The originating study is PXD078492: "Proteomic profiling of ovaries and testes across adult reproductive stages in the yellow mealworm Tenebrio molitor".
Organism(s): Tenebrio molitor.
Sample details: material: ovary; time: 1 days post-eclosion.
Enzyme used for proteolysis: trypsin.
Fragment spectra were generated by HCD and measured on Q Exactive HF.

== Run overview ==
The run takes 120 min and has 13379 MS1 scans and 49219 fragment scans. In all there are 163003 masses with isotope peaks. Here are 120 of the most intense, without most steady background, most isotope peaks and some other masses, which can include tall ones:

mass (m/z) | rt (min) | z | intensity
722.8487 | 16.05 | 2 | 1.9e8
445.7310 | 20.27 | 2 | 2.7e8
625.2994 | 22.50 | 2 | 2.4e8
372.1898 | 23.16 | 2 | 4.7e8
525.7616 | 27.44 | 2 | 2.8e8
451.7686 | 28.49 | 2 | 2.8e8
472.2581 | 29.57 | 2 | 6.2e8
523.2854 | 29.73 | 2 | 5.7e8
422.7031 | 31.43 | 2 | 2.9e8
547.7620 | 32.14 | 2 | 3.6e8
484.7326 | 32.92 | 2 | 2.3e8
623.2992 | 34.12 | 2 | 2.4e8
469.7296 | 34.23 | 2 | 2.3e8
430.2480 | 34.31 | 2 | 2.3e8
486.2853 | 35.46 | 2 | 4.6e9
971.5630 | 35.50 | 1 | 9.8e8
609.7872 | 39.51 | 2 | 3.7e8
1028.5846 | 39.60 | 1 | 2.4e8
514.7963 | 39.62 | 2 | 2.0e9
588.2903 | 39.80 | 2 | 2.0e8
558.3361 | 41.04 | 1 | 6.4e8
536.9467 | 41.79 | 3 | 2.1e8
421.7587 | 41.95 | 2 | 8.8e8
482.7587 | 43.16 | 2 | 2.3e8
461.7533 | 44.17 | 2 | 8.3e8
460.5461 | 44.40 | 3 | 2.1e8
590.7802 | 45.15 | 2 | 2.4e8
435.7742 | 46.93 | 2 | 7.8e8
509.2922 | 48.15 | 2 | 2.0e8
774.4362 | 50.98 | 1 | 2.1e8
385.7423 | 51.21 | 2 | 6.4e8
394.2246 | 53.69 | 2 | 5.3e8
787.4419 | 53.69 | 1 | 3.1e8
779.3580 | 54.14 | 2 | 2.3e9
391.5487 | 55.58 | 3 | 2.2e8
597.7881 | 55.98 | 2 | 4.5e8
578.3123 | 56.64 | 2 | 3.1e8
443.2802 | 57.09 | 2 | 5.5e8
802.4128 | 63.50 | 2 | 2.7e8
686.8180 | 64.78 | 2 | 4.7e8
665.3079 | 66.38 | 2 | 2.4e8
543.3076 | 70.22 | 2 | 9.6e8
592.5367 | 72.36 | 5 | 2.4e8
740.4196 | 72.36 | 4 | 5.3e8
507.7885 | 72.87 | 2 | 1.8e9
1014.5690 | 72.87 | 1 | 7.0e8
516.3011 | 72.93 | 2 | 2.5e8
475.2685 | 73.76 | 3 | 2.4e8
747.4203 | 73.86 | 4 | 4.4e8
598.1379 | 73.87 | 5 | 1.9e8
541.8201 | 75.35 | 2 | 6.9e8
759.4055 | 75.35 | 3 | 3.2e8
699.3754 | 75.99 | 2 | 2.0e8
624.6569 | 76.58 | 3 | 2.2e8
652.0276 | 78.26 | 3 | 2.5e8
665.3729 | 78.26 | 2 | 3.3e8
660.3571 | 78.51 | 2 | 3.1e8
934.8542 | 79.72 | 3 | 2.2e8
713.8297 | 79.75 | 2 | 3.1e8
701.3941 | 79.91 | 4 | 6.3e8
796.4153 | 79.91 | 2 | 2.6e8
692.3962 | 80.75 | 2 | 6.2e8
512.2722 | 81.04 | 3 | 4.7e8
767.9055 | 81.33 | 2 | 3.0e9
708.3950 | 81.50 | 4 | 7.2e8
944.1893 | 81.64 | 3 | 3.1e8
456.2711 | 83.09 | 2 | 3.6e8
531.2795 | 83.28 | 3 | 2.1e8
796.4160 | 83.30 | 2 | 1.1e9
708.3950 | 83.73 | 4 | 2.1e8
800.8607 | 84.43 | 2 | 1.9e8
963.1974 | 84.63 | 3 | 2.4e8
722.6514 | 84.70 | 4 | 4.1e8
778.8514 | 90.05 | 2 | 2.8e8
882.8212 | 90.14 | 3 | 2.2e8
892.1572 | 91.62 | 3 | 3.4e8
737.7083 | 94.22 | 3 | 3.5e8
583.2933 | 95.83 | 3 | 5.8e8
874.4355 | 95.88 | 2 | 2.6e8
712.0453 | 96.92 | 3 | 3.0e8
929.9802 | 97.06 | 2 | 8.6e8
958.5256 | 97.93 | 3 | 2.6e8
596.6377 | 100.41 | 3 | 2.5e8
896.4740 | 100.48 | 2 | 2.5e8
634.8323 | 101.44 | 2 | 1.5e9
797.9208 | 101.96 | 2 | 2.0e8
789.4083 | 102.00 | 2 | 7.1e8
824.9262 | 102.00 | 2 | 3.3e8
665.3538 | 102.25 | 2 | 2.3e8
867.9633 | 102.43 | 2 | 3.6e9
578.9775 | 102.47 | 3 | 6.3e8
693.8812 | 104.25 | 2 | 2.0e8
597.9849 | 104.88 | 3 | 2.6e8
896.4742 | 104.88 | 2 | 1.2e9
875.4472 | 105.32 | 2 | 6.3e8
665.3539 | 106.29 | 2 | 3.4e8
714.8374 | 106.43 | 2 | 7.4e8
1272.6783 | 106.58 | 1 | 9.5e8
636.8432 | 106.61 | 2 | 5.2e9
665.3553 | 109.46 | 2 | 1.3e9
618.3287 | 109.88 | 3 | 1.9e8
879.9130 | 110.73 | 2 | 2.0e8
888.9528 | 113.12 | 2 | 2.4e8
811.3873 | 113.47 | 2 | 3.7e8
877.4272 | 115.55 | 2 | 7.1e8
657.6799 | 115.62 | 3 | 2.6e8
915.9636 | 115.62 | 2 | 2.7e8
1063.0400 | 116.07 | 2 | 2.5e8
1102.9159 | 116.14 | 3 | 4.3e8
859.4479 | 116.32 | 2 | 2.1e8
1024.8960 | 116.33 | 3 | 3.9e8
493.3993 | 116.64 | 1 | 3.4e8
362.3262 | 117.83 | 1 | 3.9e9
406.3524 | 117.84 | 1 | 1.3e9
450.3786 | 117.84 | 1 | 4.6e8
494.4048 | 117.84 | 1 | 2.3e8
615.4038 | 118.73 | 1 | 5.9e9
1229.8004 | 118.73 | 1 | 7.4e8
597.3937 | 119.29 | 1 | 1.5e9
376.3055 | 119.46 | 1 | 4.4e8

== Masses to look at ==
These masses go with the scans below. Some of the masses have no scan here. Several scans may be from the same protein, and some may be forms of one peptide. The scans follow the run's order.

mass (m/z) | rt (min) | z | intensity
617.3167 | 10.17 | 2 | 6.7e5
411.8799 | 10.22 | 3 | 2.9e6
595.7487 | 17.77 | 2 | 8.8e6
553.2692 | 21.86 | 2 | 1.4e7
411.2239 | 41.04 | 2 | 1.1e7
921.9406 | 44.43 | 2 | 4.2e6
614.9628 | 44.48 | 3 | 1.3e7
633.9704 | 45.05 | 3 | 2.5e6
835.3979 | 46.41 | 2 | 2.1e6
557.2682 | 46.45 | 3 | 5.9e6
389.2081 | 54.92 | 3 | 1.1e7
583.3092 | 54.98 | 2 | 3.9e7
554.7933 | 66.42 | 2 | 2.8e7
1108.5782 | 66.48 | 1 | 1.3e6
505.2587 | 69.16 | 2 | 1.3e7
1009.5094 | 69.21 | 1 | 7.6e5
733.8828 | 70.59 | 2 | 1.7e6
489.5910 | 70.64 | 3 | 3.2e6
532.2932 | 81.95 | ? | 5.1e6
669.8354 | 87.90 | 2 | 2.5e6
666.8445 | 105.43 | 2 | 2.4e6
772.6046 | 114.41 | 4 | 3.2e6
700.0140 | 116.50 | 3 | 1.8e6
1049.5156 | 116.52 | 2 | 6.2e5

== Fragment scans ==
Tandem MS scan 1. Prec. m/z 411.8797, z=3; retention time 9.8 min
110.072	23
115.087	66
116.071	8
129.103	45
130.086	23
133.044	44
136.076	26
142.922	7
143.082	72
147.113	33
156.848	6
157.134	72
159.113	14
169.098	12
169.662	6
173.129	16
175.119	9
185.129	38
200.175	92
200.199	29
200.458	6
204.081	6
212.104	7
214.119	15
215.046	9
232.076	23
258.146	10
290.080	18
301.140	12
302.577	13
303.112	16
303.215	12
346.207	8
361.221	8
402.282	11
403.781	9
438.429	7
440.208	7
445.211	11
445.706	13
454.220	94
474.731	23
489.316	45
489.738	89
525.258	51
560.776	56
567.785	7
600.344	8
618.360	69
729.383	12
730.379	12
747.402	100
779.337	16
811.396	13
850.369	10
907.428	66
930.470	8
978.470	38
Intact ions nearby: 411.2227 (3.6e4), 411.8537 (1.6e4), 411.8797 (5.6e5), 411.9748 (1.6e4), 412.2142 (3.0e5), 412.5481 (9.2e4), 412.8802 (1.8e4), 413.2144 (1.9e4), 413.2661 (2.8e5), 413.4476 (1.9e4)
Ion assignments: 147.113 y1 +K | 303.215 y2 +R | 402.282 y3 +V | 489.316 y4 +S | 618.360 y5 +E | 747.402 y6 +E | 907.428 y7 +C[Carbamidomethyl] | 454.220 y7++ | 978.470 y8 +A | 489.738 y8++ | 525.258 y9++ +A | 560.776 y10++ +A | 185.129 b2 +IA | 129.103 y1-H2O | 130.086 y1-NH3 | 600.344 y5-H2O | 730.379 y6-NH3 | 445.211 y7-H2O++ | 445.706 y7-NH3++ | 157.134 a2 | 115.087 int(AA-CO) | 143.082 int(AA) | 204.081 int(AC[Carbamidomethyl]-CO) | 214.119 int(AAA) | 232.076 int(AC[Carbamidomethyl]) | 290.080 int(C[Carbamidomethyl]E) | 303.112 int(AAC[Carbamidomethyl]) | 133.044 imm(C(cam))
Proposed peptide: IAAAC[Carbamidomethyl]EESVRK - very high, 99%

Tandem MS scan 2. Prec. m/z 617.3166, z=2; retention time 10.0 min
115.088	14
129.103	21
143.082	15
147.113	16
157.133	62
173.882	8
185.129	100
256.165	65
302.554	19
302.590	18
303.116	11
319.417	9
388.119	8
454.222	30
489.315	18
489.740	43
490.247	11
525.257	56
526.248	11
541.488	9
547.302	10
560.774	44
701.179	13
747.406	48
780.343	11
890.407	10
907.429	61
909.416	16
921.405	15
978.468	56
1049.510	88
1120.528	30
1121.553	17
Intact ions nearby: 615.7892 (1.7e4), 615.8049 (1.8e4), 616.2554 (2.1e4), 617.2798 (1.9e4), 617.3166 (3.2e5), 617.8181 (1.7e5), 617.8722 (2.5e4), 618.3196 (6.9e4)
Same neutral mass as scan 1, in a different charge state and at about the same time. Shared peaks include scan 1's y4, y6, y7, y7++, y8, y8++, y9++ and y10++.
Ion assignments: 147.113 y1 +K | 489.315 y4 +SVR | 747.406 y6 +EE | 907.429 y7 +C[Carbamidomethyl] | 454.222 y7++ | 978.468 y8 +A | 489.740 y8++ | 1049.510 y9 +A | 525.257 y9++ | 1120.528 y10 +A | 560.774 y10++ | 185.129 b2 +IA | 256.165 b3 +A | 129.103 y1-H2O | 890.407 y7-NH3 | 157.133 a2 | 115.088 int(AA-CO) | 143.082 int(AA)
Proposed peptide: IAAAC[Carbamidomethyl]EESVRK - very high, 99%

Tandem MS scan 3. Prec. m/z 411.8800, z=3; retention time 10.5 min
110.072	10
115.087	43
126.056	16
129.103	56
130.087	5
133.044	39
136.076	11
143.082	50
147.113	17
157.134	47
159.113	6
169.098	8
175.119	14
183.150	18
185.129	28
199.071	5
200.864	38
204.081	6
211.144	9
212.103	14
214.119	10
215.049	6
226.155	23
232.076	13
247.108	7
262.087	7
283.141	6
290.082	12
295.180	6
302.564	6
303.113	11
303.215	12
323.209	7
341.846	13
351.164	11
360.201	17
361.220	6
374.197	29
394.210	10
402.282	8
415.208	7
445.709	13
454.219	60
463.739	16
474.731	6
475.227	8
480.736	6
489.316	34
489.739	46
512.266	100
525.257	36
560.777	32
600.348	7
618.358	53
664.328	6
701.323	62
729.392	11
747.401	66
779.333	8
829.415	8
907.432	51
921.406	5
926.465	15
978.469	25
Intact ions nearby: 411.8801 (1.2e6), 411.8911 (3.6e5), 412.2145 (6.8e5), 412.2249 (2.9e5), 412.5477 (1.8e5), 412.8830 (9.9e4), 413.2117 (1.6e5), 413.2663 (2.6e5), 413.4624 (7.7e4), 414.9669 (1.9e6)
The same neutral mass as scan 2, in a different charge state. Recurring here: that scan's y4, y6, y7, y7++, y8, y8++, y9++ and y10++.
Ion assignments: 147.113 y1 +K | 303.215 y2 +R | 402.282 y3 +V | 489.316 y4 +S | 618.358 y5 +E | 747.401 y6 +E | 907.432 y7 +C[Carbamidomethyl] | 454.219 y7++ | 978.469 y8 +A | 489.739 y8++ | 525.257 y9++ +A | 560.777 y10++ +A | 185.129 b2 +IA | 129.103 y1-H2O | 130.087 y1-NH3 | 600.348 y5-H2O | 729.392 y6-H2O | 445.709 y7-NH3++ | 480.736 y8-H2O++ | 157.134 a2 | 115.087 int(AA-CO) | 143.082 int(AA) | 204.081 int(AC[Carbamidomethyl]-CO) | 214.119 int(AAA) | 232.076 int(AC[Carbamidomethyl]) | 262.087 int(C[Carbamidomethyl]E-CO) | 290.082 int(C[Carbamidomethyl]E) | 303.113 int(AAC[Carbamidomethyl]) | 133.044 imm(C(cam))
Proposed peptide: IAAAC[Carbamidomethyl]EESVRK - very high, 99%
Likely interfering peptide: IPPPKPEDGQR/3 at m/z 411.89, with 175.119 y1 | 211.144 b2 | 360.201 y3 | 475.227 y4 | 701.323 y6 | 829.415 y7 | 926.465 y8

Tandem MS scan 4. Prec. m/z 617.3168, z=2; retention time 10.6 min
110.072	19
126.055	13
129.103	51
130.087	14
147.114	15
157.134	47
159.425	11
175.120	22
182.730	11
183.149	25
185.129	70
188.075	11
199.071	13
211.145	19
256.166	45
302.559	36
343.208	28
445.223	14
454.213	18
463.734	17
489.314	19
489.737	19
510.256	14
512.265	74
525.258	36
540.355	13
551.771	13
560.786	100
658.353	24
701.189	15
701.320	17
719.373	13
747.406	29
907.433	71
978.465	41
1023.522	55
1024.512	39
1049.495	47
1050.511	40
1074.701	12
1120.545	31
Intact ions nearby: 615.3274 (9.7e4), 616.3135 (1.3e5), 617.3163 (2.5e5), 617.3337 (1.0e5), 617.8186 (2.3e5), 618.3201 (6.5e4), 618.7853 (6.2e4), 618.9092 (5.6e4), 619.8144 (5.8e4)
The same precursor as scan 2. The peaks in common include that scan's y6, y7, y7++, y8, y8++, y9, y9++ and y10.
Ion assignments: 147.114 y1 +K | 489.314 y4 +SVR | 747.406 y6 +EE | 907.433 y7 +C[Carbamidomethyl] | 454.213 y7++ | 978.465 y8 +A | 489.737 y8++ | 1049.495 y9 +A | 525.258 y9++ | 1120.545 y10 +A | 185.129 b2 +IA | 256.166 b3 +A | 129.103 y1-H2O | 130.087 y1-NH3 | 551.771 y10-H2O++ | 157.134 a2 | 343.208 int(SVR)
Proposed peptide: IAAAC[Carbamidomethyl]EESVRK - very high, 99%

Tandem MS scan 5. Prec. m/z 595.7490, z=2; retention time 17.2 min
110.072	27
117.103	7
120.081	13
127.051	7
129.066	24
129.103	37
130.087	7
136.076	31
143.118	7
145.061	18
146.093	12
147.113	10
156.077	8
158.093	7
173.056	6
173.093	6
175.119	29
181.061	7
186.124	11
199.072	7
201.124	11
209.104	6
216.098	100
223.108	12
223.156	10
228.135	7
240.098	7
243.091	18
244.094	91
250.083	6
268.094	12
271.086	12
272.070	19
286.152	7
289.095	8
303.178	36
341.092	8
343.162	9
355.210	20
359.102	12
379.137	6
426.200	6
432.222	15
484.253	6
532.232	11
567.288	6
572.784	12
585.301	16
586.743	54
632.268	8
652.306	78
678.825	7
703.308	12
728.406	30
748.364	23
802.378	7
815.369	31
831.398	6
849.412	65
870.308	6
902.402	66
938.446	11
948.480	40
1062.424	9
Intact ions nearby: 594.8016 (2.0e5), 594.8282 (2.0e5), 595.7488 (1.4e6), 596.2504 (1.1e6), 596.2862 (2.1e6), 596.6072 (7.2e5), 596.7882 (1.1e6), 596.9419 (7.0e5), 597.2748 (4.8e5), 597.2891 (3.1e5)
Ion assignments: 175.119 y1 +R | 303.178 y2 +Q | 432.222 y3 +E | 652.306 y5 +GY | 815.369 y6 +Y | 902.402 y7 +S | 1062.424 y8 +C[Carbamidomethyl] | 289.095 b2 +QC[Carbamidomethyl] | 158.093 y1-NH3 | 286.152 y2-NH3 | 271.086 b2-H2O | 272.070 b2-NH3 | 359.102 b3-NH3 | 870.308 b7-H2O | 586.743 parent-H2O++ | 136.076 imm(Y)
Proposed peptide: QC[Carbamidomethyl]SYGYEQR - very high, 99%

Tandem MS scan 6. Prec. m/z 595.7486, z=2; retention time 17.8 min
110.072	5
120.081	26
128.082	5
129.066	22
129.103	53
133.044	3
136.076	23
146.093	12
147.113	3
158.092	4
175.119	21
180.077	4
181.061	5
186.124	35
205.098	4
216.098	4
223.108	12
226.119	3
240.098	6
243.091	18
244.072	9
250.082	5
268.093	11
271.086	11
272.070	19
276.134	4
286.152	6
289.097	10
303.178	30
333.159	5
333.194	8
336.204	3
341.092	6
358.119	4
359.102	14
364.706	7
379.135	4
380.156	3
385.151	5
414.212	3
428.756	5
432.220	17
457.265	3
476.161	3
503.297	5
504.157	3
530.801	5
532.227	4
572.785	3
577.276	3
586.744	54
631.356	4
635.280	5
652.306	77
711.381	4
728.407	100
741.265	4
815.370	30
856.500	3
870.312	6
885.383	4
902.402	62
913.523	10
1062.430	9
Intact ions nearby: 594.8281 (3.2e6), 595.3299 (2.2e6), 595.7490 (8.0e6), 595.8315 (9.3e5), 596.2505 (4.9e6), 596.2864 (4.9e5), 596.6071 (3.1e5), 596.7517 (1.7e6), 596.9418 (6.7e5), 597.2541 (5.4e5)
Same precursor as scan 5. The peaks in common include scan 5's b2, y1, y2, y3, y5, y6, y7 and y8.
Ion assignments: 175.119 y1 +R | 303.178 y2 +Q | 432.220 y3 +E | 652.306 y5 +GY | 815.370 y6 +Y | 902.402 y7 +S | 1062.430 y8 +C[Carbamidomethyl] | 289.097 b2 +QC[Carbamidomethyl] | 158.092 y1-NH3 | 286.152 y2-NH3 | 414.212 y3-H2O | 577.276 y4-H2O | 635.280 y5-NH3 | 885.383 y7-NH3 | 271.086 b2-H2O | 272.070 b2-NH3 | 358.119 b3-H2O | 359.102 b3-NH3 | 741.265 b6-H2O | 870.312 b7-H2O | 586.744 parent-H2O++ | 133.044 imm(C(cam)) | 136.076 imm(Y)
Proposed peptide: QC[Carbamidomethyl]SYGYEQR - very high, 99%

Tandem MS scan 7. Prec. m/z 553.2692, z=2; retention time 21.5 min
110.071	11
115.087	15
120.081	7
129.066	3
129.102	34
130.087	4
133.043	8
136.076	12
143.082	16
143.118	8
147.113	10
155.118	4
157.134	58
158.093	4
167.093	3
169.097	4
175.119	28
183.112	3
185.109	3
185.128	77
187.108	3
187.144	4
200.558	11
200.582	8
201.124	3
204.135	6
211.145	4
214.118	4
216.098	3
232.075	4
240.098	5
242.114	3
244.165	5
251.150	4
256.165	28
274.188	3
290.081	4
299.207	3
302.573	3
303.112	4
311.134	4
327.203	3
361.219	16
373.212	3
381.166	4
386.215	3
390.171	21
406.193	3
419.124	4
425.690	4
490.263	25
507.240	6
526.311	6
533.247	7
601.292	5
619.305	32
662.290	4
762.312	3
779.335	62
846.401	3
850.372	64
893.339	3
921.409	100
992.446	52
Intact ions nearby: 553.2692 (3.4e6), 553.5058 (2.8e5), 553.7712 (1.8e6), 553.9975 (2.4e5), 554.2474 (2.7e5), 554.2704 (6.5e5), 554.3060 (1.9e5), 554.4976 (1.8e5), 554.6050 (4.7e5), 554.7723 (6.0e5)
Compared with scan 1, this peptide measures about 128.09 Da lighter. Shared peaks include scan 1's b2. Moved by the same mass: scan 1's y2 to 175.119 (y1 here), y3 to 274.188 (y2 here), y4 to 361.219 (y3 here), y5 to 490.263 (y4 here), y6 to 619.305 (y5 here).
Ion assignments: 175.119 y1 +R | 274.188 y2 +V | 361.219 y3 +S | 490.263 y4 +E | 619.305 y5 +E | 779.335 y6 +C[Carbamidomethyl] | 390.171 y6++ | 850.372 y7 +A | 425.690 y7++ | 921.409 y8 +A | 992.446 y9 +A | 185.128 b2 +IA | 256.165 b3 +A | 327.203 b4 +A | 158.093 y1-NH3 | 601.292 y5-H2O | 762.312 y6-NH3 | 381.166 y6-H2O++ | 157.134 a2 | 299.207 a4 | 115.087 int(AA-CO) | 143.082 int(AA) | 169.097 int(SV-H2O) | 187.108 int(SV) | 214.118 int(AAA) | 232.075 int(AC[Carbamidomethyl]) | 290.081 int(C[Carbamidomethyl]E) | 303.112 int(AAC[Carbamidomethyl]) | 419.124 int(C[Carbamidomethyl]EE) | 133.043 imm(C(cam))
Proposed peptide: IAAAC[Carbamidomethyl]EESVR - very high, 99%

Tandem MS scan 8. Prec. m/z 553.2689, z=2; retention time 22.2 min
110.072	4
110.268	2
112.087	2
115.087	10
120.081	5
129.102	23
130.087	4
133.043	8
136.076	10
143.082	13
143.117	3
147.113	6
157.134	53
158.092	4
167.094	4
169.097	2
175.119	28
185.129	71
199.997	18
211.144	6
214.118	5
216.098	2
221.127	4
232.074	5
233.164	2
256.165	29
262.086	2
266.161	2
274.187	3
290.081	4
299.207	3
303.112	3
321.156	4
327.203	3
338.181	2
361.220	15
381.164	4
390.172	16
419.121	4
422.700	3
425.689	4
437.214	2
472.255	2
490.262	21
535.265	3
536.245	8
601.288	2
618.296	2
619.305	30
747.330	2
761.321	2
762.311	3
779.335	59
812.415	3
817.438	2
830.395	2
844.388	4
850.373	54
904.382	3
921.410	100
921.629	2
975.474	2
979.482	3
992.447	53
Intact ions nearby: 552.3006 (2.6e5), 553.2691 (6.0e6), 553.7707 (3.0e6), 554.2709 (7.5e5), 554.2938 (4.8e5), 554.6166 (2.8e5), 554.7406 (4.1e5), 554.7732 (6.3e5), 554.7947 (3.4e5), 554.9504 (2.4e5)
Same precursor as scan 7. The peaks in common include scan 7's y4, y5, y6, y6++, y7, y7++, y8 and y9.
Ion assignments: 175.119 y1 +R | 274.187 y2 +V | 361.220 y3 +S | 490.262 y4 +E | 619.305 y5 +E | 779.335 y6 +C[Carbamidomethyl] | 390.172 y6++ | 850.373 y7 +A | 425.689 y7++ | 921.410 y8 +A | 992.447 y9 +A | 185.129 b2 +IA | 256.165 b3 +A | 327.203 b4 +A | 158.092 y1-NH3 | 472.255 y4-H2O | 761.321 y6-H2O | 762.311 y6-NH3 | 381.164 y6-H2O++ | 904.382 y8-NH3 | 157.134 a2 | 299.207 a4 | 115.087 int(AA-CO) | 143.082 int(AA) | 214.118 int(AAA) | 232.074 int(AC[Carbamidomethyl]) | 262.086 int(C[Carbamidomethyl]E-CO) | 290.081 int(C[Carbamidomethyl]E) | 303.112 int(AAC[Carbamidomethyl]) | 419.121 int(C[Carbamidomethyl]EE) | 112.087 imm(R-NH3) | 133.043 imm(C(cam))
Proposed peptide: IAAAC[Carbamidomethyl]EESVR - very high, 99%

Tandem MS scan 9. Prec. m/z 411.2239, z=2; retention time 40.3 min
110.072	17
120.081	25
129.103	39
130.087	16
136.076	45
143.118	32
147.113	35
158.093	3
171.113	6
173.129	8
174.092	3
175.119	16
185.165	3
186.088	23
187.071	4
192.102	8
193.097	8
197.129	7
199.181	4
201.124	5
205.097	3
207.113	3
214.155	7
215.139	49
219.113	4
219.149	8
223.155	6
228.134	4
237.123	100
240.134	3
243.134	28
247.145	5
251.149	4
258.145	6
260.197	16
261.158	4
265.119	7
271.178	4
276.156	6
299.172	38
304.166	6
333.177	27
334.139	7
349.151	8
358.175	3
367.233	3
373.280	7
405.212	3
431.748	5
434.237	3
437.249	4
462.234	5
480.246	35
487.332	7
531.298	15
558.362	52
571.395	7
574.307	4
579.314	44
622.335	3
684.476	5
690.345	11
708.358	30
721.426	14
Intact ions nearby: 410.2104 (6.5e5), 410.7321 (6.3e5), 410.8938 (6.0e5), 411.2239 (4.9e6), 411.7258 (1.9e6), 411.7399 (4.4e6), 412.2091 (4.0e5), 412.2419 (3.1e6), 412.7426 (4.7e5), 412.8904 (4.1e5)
Ion assignments: 147.113 y1 +K | 276.156 y2 +E | 333.177 y3 +G | 480.246 y4 +F | 579.314 y5 +V | 708.358 y6 +E | 243.134 b2 +LE | 129.103 y1-H2O | 130.087 y1-NH3 | 258.145 y2-H2O | 462.234 y4-H2O | 690.345 y6-H2O | 215.139 a2 | 304.166 int(VFG) | 334.139 int(FGE) | 120.081 imm(F)
Proposed peptide: LEVFGEK - very high, 99%

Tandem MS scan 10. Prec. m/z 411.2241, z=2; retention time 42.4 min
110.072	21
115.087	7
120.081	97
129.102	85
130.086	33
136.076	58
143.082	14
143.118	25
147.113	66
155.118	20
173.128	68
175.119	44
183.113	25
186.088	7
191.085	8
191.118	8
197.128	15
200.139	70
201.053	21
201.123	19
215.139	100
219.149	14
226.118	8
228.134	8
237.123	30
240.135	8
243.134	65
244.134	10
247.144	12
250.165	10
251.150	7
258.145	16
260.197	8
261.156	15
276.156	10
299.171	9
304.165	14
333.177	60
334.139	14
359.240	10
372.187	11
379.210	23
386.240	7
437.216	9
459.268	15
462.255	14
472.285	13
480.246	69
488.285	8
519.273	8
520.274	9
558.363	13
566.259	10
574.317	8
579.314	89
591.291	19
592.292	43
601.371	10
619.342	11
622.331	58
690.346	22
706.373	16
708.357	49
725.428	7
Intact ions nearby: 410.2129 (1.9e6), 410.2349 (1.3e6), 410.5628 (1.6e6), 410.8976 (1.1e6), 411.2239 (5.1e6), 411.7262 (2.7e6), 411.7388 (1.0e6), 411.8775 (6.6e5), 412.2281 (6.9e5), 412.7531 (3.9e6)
Same precursor as scan 9, but 2 min later. Shared peaks include scan 9's b2, y1, y2, y3, y4, y5 and y6.
Ion assignments: 147.113 y1 +K | 276.156 y2 +E | 333.177 y3 +G | 480.246 y4 +F | 579.314 y5 +V | 708.357 y6 +E | 243.134 b2 +LE | 129.102 y1-H2O | 130.086 y1-NH3 | 258.145 y2-H2O | 690.346 y6-H2O | 215.139 a2 | 219.149 int(VF-CO) | 247.144 int(VF) | 304.165 int(VFG) | 334.139 int(FGE) | 120.081 imm(F)
Proposed peptide: LEVFGEK - very high, 99%

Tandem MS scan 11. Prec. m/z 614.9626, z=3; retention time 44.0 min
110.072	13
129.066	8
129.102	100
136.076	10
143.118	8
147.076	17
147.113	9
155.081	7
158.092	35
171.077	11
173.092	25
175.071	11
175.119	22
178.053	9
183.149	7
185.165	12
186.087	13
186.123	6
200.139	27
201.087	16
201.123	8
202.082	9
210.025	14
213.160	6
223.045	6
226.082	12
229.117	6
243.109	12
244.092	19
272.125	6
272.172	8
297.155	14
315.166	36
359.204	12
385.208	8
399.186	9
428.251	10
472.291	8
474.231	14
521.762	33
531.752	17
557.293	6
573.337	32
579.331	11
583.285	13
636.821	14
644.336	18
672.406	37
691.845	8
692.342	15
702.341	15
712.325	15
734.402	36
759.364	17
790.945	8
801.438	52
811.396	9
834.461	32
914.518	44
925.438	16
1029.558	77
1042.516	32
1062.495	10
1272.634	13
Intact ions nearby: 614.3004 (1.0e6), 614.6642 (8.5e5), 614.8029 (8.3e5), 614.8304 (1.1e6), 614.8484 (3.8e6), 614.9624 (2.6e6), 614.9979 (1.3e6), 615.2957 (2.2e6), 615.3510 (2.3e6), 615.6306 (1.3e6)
Ion assignments: 175.119 y1 +R | 583.285 y5 | 712.325 y6 +E | 811.396 y7 +V | 925.438 y8 +N | 1062.495 y9 +H | 531.752 y9++ | 1272.634 y11 +PI | 636.821 y11++ | 201.087 b2 +AE | 158.092 y1-NH3 | 691.845 y12-H2O++ | 692.342 y12-NH3++ | 173.092 a2 | 110.072 imm(H) | 136.076 imm(Y)
Proposed peptide: AENQQPIHNVESYTGR - very high, 99%

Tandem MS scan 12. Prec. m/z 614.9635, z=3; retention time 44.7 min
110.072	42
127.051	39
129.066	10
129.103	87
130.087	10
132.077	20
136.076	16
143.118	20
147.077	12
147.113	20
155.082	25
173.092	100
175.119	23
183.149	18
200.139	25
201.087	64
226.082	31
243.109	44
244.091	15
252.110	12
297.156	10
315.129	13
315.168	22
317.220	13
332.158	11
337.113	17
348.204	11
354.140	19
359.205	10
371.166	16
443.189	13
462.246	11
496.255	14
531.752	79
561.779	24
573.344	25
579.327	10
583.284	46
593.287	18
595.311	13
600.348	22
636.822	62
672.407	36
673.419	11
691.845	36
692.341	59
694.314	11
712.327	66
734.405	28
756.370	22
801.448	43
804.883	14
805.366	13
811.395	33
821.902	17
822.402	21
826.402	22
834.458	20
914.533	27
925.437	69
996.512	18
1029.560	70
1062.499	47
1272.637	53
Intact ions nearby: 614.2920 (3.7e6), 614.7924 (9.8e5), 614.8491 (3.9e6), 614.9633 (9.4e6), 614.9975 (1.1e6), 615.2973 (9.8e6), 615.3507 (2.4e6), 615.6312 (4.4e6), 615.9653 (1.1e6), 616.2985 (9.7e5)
Same precursor as scan 11. The peaks in common include that scan's y5, y6, y7, y8, y9, y9++, y11 and y11++.
Ion assignments: 175.119 y1 +R | 496.255 y4 +YTG | 583.284 y5 +S | 712.327 y6 +E | 811.395 y7 +V | 925.437 y8 +N | 1062.499 y9 +H | 531.752 y9++ | 1272.637 y11 +PI | 636.822 y11++ | 821.902 y14++ +NQQ | 201.087 b2 +AE | 315.129 b3 +N | 443.189 b4 +Q | 694.314 y6-H2O | 691.845 y12-H2O++ | 692.341 y12-NH3++ | 756.370 y13-NH3++ | 173.092 a2 | 226.082 int(EN-H2O) | 243.109 int(NQ) | 244.091 int(EN) | 252.110 int(HN) | 348.204 int(PIH) | 371.166 int(NQQ) | 462.246 int(PIHN) | 110.072 imm(H) | 136.076 imm(Y) | 822.402 y14++ M+1
Proposed peptide: AENQQPIHNVESYTGR - very high, 99%

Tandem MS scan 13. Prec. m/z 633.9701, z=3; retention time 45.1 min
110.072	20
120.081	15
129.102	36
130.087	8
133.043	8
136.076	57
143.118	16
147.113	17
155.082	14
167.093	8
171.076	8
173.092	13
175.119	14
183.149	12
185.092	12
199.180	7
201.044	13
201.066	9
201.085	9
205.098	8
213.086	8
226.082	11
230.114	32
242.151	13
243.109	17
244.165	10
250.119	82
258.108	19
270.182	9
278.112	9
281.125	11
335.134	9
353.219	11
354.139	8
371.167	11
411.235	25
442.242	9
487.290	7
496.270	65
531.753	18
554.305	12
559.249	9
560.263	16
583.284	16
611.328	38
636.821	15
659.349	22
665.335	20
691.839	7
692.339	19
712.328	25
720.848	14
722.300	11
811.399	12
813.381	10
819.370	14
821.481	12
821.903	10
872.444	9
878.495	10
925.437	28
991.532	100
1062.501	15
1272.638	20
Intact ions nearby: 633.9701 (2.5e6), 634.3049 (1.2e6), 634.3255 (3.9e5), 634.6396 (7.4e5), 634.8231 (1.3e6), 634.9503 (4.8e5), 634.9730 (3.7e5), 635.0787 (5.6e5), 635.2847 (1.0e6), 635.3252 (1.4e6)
Ion assignments: 175.119 y1 +R | 583.284 y5 | 712.328 y6 +E | 811.399 y7 +V | 925.437 y8 +N | 1062.501 y9 +H | 531.753 y9++ | 1272.638 y11 +PI | 636.821 y11++ | 821.903 y14++ +NQQ | 258.108 b2 +[Carbamidomethyl]-AE | 691.839 y12-H2O++ | 692.339 y12-NH3++ | 354.139 b3-H2O | 230.114 a2 | 371.167 int(NQQ) | 110.072 imm(H) | 136.076 imm(Y)
Proposed peptide: [Carbamidomethyl]-AENQQPIHNVESYTGR - low, 40% / AE[Carbamidomethyl]NQQPIHNVESYTGR - very low, 30%
Too few site-determining ions to place the modification firmly.

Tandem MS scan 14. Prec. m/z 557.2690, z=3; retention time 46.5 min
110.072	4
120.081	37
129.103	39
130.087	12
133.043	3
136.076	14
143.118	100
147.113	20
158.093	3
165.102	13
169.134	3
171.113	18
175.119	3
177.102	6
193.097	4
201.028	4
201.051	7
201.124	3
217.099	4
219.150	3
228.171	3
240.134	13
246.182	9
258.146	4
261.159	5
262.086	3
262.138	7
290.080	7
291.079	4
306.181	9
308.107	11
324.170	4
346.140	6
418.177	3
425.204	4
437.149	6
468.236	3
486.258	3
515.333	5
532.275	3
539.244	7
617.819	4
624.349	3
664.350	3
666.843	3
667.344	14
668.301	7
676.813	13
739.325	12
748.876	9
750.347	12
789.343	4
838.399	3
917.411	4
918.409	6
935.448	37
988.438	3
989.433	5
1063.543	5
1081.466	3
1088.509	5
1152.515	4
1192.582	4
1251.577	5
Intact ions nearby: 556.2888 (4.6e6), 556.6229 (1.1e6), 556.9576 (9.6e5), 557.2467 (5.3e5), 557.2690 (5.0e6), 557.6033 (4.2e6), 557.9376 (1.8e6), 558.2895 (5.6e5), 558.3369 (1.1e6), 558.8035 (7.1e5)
Ion assignments: 147.113 y1 +K | 262.138 y2 +D | 425.204 y3 +Y | 539.244 y4 +N | 739.325 y6 +AE | 838.399 y7 +V | 935.448 y8 +P | 1063.543 y9 +K | 532.275 y9++ | 1192.582 y10 +E | 676.813 y11++ +C[Carbamidomethyl] | 750.347 y12++ +F | 171.113 b2 +AV | 129.103 y1-H2O | 130.087 y1-NH3 | 143.118 a2 | 240.134 int(EK-H2O) | 258.146 int(EK) | 262.086 int(C[Carbamidomethyl]E-CO) | 290.080 int(C[Carbamidomethyl]E) | 308.107 int(FC[Carbamidomethyl]) | 418.177 int(C[Carbamidomethyl]EK) | 437.149 int(FC[Carbamidomethyl]E) | 120.081 imm(F) | 133.043 imm(C(cam)) | 136.076 imm(Y)
Proposed peptide: AVFC[Carbamidomethyl]EKPVAENYDK - very high, 99%

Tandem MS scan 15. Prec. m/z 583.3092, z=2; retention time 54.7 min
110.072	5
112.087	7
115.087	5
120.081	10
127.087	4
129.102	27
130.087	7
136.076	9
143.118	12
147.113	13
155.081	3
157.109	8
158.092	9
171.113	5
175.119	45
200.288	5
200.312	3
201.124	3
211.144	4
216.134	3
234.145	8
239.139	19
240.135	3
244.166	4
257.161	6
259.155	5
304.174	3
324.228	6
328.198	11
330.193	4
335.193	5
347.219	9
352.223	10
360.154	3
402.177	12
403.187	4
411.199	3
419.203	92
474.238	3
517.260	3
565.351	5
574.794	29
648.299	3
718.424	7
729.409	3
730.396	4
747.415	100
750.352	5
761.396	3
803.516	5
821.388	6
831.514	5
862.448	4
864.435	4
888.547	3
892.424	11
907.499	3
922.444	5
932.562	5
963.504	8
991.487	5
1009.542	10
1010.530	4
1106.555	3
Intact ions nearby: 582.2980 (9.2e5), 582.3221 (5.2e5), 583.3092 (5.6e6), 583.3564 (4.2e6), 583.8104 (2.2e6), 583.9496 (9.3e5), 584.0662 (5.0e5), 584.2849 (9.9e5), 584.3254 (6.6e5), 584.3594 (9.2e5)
Ion assignments: 175.119 y1 +R | 747.415 y7 | 862.448 y8 +D | 304.174 b2 +RF | 419.203 b3 +D | 750.352 b6 +PSF | 821.388 b7 +A | 411.199 b7++ | 892.424 b8 +A | 991.487 b9 +V | 157.109 y1-H2O | 158.092 y1-NH3 | 257.161 y2-NH3 | 328.198 y3-NH3 | 729.409 y7-H2O | 730.396 y7-NH3 | 402.177 b3-NH3 | 864.435 a8 | 963.504 a9 | 574.794 parent-NH3++ | 143.118 int(AV-CO) | 171.113 int(AV) | 360.154 int(FDP) | 112.087 imm(R-NH3) | 120.081 imm(F)
Proposed peptide: RFDPSFAAVR - very high, 99%

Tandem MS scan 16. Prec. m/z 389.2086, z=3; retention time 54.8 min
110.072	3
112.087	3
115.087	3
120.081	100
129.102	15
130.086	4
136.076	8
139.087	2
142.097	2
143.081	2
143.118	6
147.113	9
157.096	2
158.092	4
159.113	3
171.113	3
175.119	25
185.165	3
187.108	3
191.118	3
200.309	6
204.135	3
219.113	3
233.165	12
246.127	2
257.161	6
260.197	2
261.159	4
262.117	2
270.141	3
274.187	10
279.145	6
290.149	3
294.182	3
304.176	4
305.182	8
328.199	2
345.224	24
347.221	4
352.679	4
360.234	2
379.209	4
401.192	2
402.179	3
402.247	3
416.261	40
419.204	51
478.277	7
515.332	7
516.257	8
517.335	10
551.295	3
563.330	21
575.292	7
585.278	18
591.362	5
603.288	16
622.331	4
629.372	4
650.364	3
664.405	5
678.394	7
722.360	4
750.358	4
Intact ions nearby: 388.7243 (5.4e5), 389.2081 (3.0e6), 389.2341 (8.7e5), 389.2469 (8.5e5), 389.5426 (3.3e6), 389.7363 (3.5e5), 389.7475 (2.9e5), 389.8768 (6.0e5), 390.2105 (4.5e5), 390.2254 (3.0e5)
The same neutral mass as scan 15, at another charge and at about the same time. Shared peaks include that scan's b2, b3, b6 and y1.
Ion assignments: 175.119 y1 +R | 274.187 y2 +V | 345.224 y3 +A | 416.261 y4 +A | 563.330 y5 +F | 650.364 y6 +S | 304.176 b2 +RF | 419.204 b3 +D | 516.257 b4 +P | 603.288 b5 +S | 750.358 b6 +F | 158.092 y1-NH3 | 257.161 y2-NH3 | 328.199 y3-NH3 | 401.192 b3-H2O | 402.179 b3-NH3 | 585.278 b5-H2O | 575.292 a5 | 722.360 a6 | 115.087 int(AA-CO) | 143.081 int(AA) | 143.118 int(AV-CO) | 171.113 int(AV) | 191.118 int(FA-CO) | 219.113 int(FA) | 290.149 int(FAA) | 112.087 imm(R-NH3) | 120.081 imm(F)
Proposed peptide: RFDPSFAAVR - very high, 99%

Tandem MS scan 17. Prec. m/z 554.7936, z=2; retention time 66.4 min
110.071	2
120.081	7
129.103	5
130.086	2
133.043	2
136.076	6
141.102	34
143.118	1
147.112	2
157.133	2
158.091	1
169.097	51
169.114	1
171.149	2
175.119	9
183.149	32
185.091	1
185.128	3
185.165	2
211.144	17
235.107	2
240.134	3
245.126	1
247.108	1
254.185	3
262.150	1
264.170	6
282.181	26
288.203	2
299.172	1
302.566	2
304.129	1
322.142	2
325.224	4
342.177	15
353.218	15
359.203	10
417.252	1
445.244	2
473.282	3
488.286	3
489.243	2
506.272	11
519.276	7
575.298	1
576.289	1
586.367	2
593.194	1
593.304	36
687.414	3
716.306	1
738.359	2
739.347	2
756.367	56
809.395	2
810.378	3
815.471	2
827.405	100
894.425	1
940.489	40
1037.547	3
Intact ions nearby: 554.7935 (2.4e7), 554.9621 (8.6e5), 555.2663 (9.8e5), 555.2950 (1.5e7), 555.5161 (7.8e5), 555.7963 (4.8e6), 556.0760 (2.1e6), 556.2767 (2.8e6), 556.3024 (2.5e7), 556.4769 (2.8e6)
Ion assignments: 175.119 y1 +R | 262.150 y2 +S | 359.203 y3 +P | 506.272 y4 +F | 593.304 y5 +S | 756.367 y6 +Y | 827.405 y7 +A | 940.489 y8 +I | 1037.547 y9 +P | 519.276 y9++ | 169.097 b2 +AP | 282.181 b3 +I | 353.218 b4 +A | 158.091 y1-NH3 | 245.126 y2-NH3 | 342.177 y3-NH3 | 489.243 y4-NH3 | 575.298 y5-H2O | 738.359 y6-H2O | 739.347 y6-NH3 | 809.395 y7-H2O | 810.378 y7-NH3 | 264.170 b3-H2O | 141.102 a2 | 254.185 a3 | 325.224 a4 | 157.133 int(IA-CO) | 183.149 int(PI-CO) | 185.091 int(PS) | 185.128 int(IA) | 211.144 int(PI) | 235.107 int(AY) | 304.129 int(AYS-H2O) | 322.142 int(AYS) | 445.244 int(PIAY) | 120.081 imm(F) | 136.076 imm(Y)
Proposed peptide: APIAYSFPSR - very high, 99%

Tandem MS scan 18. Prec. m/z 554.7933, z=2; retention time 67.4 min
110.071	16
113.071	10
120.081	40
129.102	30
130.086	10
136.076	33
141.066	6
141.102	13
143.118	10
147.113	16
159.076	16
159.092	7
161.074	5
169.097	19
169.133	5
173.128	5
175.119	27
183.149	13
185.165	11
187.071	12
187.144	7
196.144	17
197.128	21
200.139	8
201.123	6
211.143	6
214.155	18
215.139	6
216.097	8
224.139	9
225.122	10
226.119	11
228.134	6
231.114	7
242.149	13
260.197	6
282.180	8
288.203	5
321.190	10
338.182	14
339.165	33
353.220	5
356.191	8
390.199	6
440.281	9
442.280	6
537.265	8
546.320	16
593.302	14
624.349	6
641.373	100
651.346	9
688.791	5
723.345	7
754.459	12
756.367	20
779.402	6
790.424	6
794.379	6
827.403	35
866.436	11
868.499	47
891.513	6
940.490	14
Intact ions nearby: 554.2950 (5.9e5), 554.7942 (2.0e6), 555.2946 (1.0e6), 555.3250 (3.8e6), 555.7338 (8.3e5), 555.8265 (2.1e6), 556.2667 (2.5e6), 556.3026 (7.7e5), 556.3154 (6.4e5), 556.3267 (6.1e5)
The same precursor as scan 17. The peaks in common include that scan's b2, b3, b4, y1, y5, y6, y7 and y8.
Ion assignments: 175.119 y1 +R | 593.302 y5 | 756.367 y6 +Y | 827.403 y7 +A | 940.490 y8 +I | 169.097 b2 +AP | 282.180 b3 +I | 353.220 b4 +A | 141.102 a2 | 120.081 imm(F) | 136.076 imm(Y)
Proposed peptide: APIAYSFPSR - very high, 99%
Likely interfering peptide: QLNLPQIQR/2 at m/z 555.33, with 242.149 b2 | 356.191 b3 | 641.373 y5 | 754.459 y6 | 868.499 y7

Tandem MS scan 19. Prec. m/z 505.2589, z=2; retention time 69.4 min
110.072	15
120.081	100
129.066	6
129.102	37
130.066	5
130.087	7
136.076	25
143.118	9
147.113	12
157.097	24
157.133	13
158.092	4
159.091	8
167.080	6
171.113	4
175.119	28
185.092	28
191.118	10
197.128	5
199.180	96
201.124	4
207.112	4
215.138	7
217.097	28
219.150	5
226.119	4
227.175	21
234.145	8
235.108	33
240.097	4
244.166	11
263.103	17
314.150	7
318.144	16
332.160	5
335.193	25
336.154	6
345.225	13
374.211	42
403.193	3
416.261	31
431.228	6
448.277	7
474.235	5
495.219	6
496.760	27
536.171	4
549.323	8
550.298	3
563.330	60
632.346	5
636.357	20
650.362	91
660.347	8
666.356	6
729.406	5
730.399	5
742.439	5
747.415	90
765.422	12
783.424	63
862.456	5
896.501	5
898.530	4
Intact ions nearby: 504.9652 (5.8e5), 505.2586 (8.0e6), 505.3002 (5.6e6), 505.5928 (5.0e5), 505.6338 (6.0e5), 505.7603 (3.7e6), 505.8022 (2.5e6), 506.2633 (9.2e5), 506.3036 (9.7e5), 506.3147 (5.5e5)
Relative to scan 15, this peptide measures about 156.10 Da lighter. The peaks in common include that scan's y1 and y7. Moved by the same mass: that scan's b3 to 263.103 (b2 here).
Ion assignments: 175.119 y1 +R | 345.225 y3 +AV | 416.261 y4 +A | 563.330 y5 +F | 650.362 y6 +S | 747.415 y7 +P | 374.211 y7++ | 263.103 b2 +FD | 158.092 y1-NH3 | 632.346 y6-H2O | 729.406 y7-H2O | 235.108 a2 | 332.160 a3 | 143.118 int(AV-CO) | 157.097 int(PS-CO) | 167.080 int(PS-H2O) | 171.113 int(AV) | 185.092 int(PS) | 474.235 int(PSFAA) | 120.081 imm(F)
Proposed peptide: FDPSFAAVR - very high, 99%
Likely interfering peptide: LIFSTITSK/2 at m/z 505.30, with 147.113 y1 | 227.175 b2 | 234.145 y2 | 335.193 y3 | 448.277 y4 | 549.323 y5 | 636.357 y6 | 783.424 y7

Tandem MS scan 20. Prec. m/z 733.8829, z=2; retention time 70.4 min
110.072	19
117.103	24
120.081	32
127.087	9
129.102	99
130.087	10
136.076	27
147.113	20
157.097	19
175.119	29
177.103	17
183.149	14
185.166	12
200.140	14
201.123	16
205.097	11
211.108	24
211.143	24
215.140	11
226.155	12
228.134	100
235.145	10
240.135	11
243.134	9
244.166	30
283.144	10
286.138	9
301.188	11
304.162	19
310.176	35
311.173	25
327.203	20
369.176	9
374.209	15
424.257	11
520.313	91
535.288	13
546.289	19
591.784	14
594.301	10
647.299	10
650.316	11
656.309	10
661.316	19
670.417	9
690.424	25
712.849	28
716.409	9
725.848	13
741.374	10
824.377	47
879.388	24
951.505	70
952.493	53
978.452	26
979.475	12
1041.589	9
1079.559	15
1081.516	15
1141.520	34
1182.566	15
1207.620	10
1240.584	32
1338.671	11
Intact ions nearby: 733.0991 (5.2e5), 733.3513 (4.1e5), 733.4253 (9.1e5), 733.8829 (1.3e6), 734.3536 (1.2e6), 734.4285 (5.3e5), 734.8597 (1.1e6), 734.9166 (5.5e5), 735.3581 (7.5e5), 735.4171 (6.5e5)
Ion assignments: 175.119 y1 +R | 594.301 y5 | 741.374 y6 +F | 951.505 y8 +PL | 1079.559 y9 +Q | 1207.620 y10 +Q | 1338.671 y11 +M | 661.316 y11-NH3++ | 120.081 imm(F)
Proposed peptide: KMQQPLFSAFNR - high, 90%
Likely interfering peptide: VQVYVNDDFGSPK/2 at m/z 734.36, with 147.113 y1 | 228.134 b2 | 244.166 y2 | 327.203 b3 | 535.288 y5 | 650.316 y6 | 879.388 y8 | 978.452 y9 | 1141.520 y10 | 1240.584 y11

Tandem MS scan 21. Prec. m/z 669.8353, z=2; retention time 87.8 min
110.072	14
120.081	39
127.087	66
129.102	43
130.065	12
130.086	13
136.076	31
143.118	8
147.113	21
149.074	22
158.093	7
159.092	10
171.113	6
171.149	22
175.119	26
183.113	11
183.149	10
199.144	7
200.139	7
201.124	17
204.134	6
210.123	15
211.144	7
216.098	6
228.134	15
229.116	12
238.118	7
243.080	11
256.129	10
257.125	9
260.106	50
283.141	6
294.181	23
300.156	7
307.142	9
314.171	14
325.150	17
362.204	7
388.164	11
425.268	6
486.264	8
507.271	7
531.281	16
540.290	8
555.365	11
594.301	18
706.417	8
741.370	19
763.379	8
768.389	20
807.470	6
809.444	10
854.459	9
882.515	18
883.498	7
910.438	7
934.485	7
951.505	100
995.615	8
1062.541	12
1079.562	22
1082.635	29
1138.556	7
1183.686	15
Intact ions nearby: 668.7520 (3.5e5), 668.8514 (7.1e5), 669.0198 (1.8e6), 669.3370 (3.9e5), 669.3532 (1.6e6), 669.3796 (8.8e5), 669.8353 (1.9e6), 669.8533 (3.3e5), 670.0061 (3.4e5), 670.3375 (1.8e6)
Compared with scan 20, the neutral mass is about 128.10 Da lighter. The peaks in common include that scan's y1, y5, y6, y8 and y9.
Ion assignments: 175.119 y1 +R | 507.271 y4 +AFN | 594.301 y5 +S | 741.370 y6 +F | 854.459 y7 +L | 951.505 y8 +P | 1079.562 y9 +Q | 540.290 y9++ | 260.106 b2 +MQ | 388.164 b3 +Q | 158.093 y1-NH3 | 934.485 y8-NH3 | 1062.541 y9-NH3 | 531.281 y9-H2O++ | 243.080 b2-NH3 | 120.081 imm(F)
Proposed peptide: MQQPLFSAFNR - very high, 99%

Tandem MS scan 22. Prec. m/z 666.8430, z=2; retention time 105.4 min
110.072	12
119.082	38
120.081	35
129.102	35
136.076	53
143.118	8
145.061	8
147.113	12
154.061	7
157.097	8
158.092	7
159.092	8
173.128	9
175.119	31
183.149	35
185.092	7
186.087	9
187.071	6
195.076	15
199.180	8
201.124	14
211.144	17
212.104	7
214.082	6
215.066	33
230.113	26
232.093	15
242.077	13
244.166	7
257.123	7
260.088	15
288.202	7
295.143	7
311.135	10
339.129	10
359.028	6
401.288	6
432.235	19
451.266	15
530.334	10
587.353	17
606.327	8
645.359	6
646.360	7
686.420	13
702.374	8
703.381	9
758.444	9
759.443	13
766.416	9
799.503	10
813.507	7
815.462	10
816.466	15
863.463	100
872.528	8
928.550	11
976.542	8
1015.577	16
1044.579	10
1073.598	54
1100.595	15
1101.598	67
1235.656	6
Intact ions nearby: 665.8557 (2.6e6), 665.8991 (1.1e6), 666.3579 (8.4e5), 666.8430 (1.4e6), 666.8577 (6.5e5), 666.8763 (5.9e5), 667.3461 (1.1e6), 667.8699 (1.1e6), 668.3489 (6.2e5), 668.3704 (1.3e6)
Ion assignments: 175.119 y1 +R | 288.202 y2 +L | 451.266 y3 +Y | 766.416 y6 +SLD | 863.463 y7 +P | 432.235 y7++ | 976.542 y8 +L | 1073.598 y9 +P | 260.088 b2 +[Carbamidomethyl]-DS | 158.092 y1-NH3 | 242.077 b2-H2O | 339.129 b3-H2O | 145.061 a1 | 232.093 a2 | 136.076 imm(Y)
Proposed peptide: [Carbamidomethyl]-DSPLPSLDYLR - low, 55% / D[Carbamidomethyl]SPLPSLDYLR - very low, 20%
Too few site-determining ions to place the modification firmly.

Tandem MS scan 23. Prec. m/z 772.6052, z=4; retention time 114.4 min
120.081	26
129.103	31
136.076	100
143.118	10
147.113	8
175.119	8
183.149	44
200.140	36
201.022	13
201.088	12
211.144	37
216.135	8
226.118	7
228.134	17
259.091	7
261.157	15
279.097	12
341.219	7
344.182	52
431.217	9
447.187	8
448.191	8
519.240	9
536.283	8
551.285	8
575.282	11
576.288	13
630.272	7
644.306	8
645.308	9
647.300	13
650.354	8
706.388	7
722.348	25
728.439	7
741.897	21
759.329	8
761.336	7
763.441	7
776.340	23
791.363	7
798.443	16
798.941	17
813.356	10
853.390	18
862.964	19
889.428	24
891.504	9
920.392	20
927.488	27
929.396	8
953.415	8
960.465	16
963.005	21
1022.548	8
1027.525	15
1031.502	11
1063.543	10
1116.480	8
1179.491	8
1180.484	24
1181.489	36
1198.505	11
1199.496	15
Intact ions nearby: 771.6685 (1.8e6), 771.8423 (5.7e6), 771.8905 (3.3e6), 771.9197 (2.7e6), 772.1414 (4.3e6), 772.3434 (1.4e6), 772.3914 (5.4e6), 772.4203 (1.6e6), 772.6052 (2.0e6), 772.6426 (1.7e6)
Ion assignments: 175.119 y1 +R | 536.283 y4 +YPT | 722.348 y6 +GE | 853.390 y7 +M | 813.356 b15++ | 929.396 b17++ +MT | 920.392 b17-H2O++ | 228.134 int(GGI) | 447.187 int(GEYP) | 120.081 imm(F) | 136.076 imm(Y)
Proposed peptide: TSGGIFHDC[Carbamidomethyl]AVHDIDMTLYVMGEYPTR selected as M+2 - low, 60%

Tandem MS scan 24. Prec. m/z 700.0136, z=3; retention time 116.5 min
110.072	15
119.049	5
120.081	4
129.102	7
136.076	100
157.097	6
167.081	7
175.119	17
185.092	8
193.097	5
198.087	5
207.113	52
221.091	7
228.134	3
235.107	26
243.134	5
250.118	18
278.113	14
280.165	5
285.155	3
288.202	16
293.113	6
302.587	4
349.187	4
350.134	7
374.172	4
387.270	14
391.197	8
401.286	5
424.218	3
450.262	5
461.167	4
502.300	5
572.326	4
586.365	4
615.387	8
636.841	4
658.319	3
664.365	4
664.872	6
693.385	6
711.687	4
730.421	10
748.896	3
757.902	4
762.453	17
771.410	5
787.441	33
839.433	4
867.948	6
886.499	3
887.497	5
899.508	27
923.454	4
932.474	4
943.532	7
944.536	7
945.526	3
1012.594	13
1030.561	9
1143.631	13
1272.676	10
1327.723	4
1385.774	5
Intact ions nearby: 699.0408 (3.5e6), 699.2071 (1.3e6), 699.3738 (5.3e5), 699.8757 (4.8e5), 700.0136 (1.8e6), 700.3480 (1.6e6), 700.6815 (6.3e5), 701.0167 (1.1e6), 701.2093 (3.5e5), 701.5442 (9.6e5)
Ion assignments: 175.119 y1 +R | 288.202 y2 +L | 387.270 y3 +V | 502.300 y4 +D | 615.387 y5 +L | 762.453 y6 +F | 899.508 y7 +H | 450.262 y7++ | 1012.594 y8 +L | 1143.631 y9 +M | 572.326 y9++ | 1272.676 y10 +E | 636.841 y10++ | 1385.774 y11 +L | 693.385 y11++ | 757.902 y12++ +E | 839.433 y13++ +Y | 867.948 y14++ +G | 932.474 y15++ +E | 235.107 b2 +YA | 748.896 y12-H2O++ | 923.454 y15-H2O++ | 207.113 a2 | 193.097 int(GY-CO) | 221.091 int(GY) | 243.134 int(EL) | 293.113 int(YE) | 350.134 int(EGY) | 374.172 int(LEM) | 110.072 imm(H) | 120.081 imm(F) | 136.076 imm(Y)
Proposed peptide: YAEGYELEMLHFLDVLR - very high, 99%

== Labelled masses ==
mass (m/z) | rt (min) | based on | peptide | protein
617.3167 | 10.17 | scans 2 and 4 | IAAAC[Carbamidomethyl]EESVRK | Oxidoreductase YrbE (A0A8J6HFN3)
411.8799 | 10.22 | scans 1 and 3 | IAAAC[Carbamidomethyl]EESVRK | Oxidoreductase YrbE (A0A8J6HFN3)
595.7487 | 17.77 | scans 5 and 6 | QC[Carbamidomethyl]SYGYEQR | Oxidoreductase YrbE (A0A8J6HFN3)
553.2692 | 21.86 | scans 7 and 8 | IAAAC[Carbamidomethyl]EESVR | Oxidoreductase YrbE (A0A8J6HFN3)
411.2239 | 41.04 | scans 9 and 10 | LEVFGEK | Oxidoreductase YrbE (A0A8J6HFN3)
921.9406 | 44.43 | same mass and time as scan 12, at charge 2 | AENQQPIHNVESYTGR | Oxidoreductase YrbE (A0A8J6HFN3)
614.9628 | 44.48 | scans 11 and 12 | AENQQPIHNVESYTGR | Oxidoreductase YrbE (A0A8J6HFN3)
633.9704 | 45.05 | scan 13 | [Carbamidomethyl]-AENQQPIHNVESYTGR (only a guess) | Oxidoreductase YrbE (A0A8J6HFN3), if the peptide is right
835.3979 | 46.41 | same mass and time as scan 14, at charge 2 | AVFC[Carbamidomethyl]EKPVAENYDK | Oxidoreductase YrbE (A0A8J6HFN3)
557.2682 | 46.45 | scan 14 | AVFC[Carbamidomethyl]EKPVAENYDK | Oxidoreductase YrbE (A0A8J6HFN3)
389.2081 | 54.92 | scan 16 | RFDPSFAAVR | Oxidoreductase YrbE (A0A8J6HFN3)
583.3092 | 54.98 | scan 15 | RFDPSFAAVR | Oxidoreductase YrbE (A0A8J6HFN3)
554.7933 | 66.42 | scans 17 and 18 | APIAYSFPSR | Oxidoreductase YrbE (A0A8J6HFN3)
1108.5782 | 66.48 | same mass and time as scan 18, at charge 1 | APIAYSFPSR | Oxidoreductase YrbE (A0A8J6HFN3)
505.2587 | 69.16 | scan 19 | FDPSFAAVR | Oxidoreductase YrbE (A0A8J6HFN3)
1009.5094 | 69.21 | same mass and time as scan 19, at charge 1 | FDPSFAAVR | Oxidoreductase YrbE (A0A8J6HFN3)
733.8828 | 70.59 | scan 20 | KMQQPLFSAFNR | Oxidoreductase YrbE (A0A8J6HFN3)
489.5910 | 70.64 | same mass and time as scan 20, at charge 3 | KMQQPLFSAFNR | Oxidoreductase YrbE (A0A8J6HFN3)
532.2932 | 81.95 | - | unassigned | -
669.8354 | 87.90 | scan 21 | MQQPLFSAFNR | Oxidoreductase YrbE (A0A8J6HFN3)
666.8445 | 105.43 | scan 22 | [Carbamidomethyl]-DSPLPSLDYLR (uncertain) | Oxidoreductase YrbE (A0A8J6HFN3), if the peptide is right
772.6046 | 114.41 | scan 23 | TSGGIFHDC[Carbamidomethyl]AVHDIDMTLYVMGEYPTR selected as M+2 (uncertain) | Oxidoreductase YrbE (A0A8J6HFN3), if the peptide is right
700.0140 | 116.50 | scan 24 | YAEGYELEMLHFLDVLR | Oxidoreductase YrbE (A0A8J6HFN3)
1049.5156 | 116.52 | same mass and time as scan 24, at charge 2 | YAEGYELEMLHFLDVLR | Oxidoreductase YrbE (A0A8J6HFN3)

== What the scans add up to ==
- Scans 1, 2, 3, 4, 5, 6, 7, 8, 9, 10, 11, 12, 14, 15, 16, 17, 18, 19, 20, 21 and 24: 12 peptides of Oxidoreductase YrbE (GEV33_010010, A0A8J6HFN3). These scans cover residues 135-148, 158-179, 276-291, 296-311, 316-342 and 360-370 of its 670 residues. Scans 13, 22 and 23 may belong here too.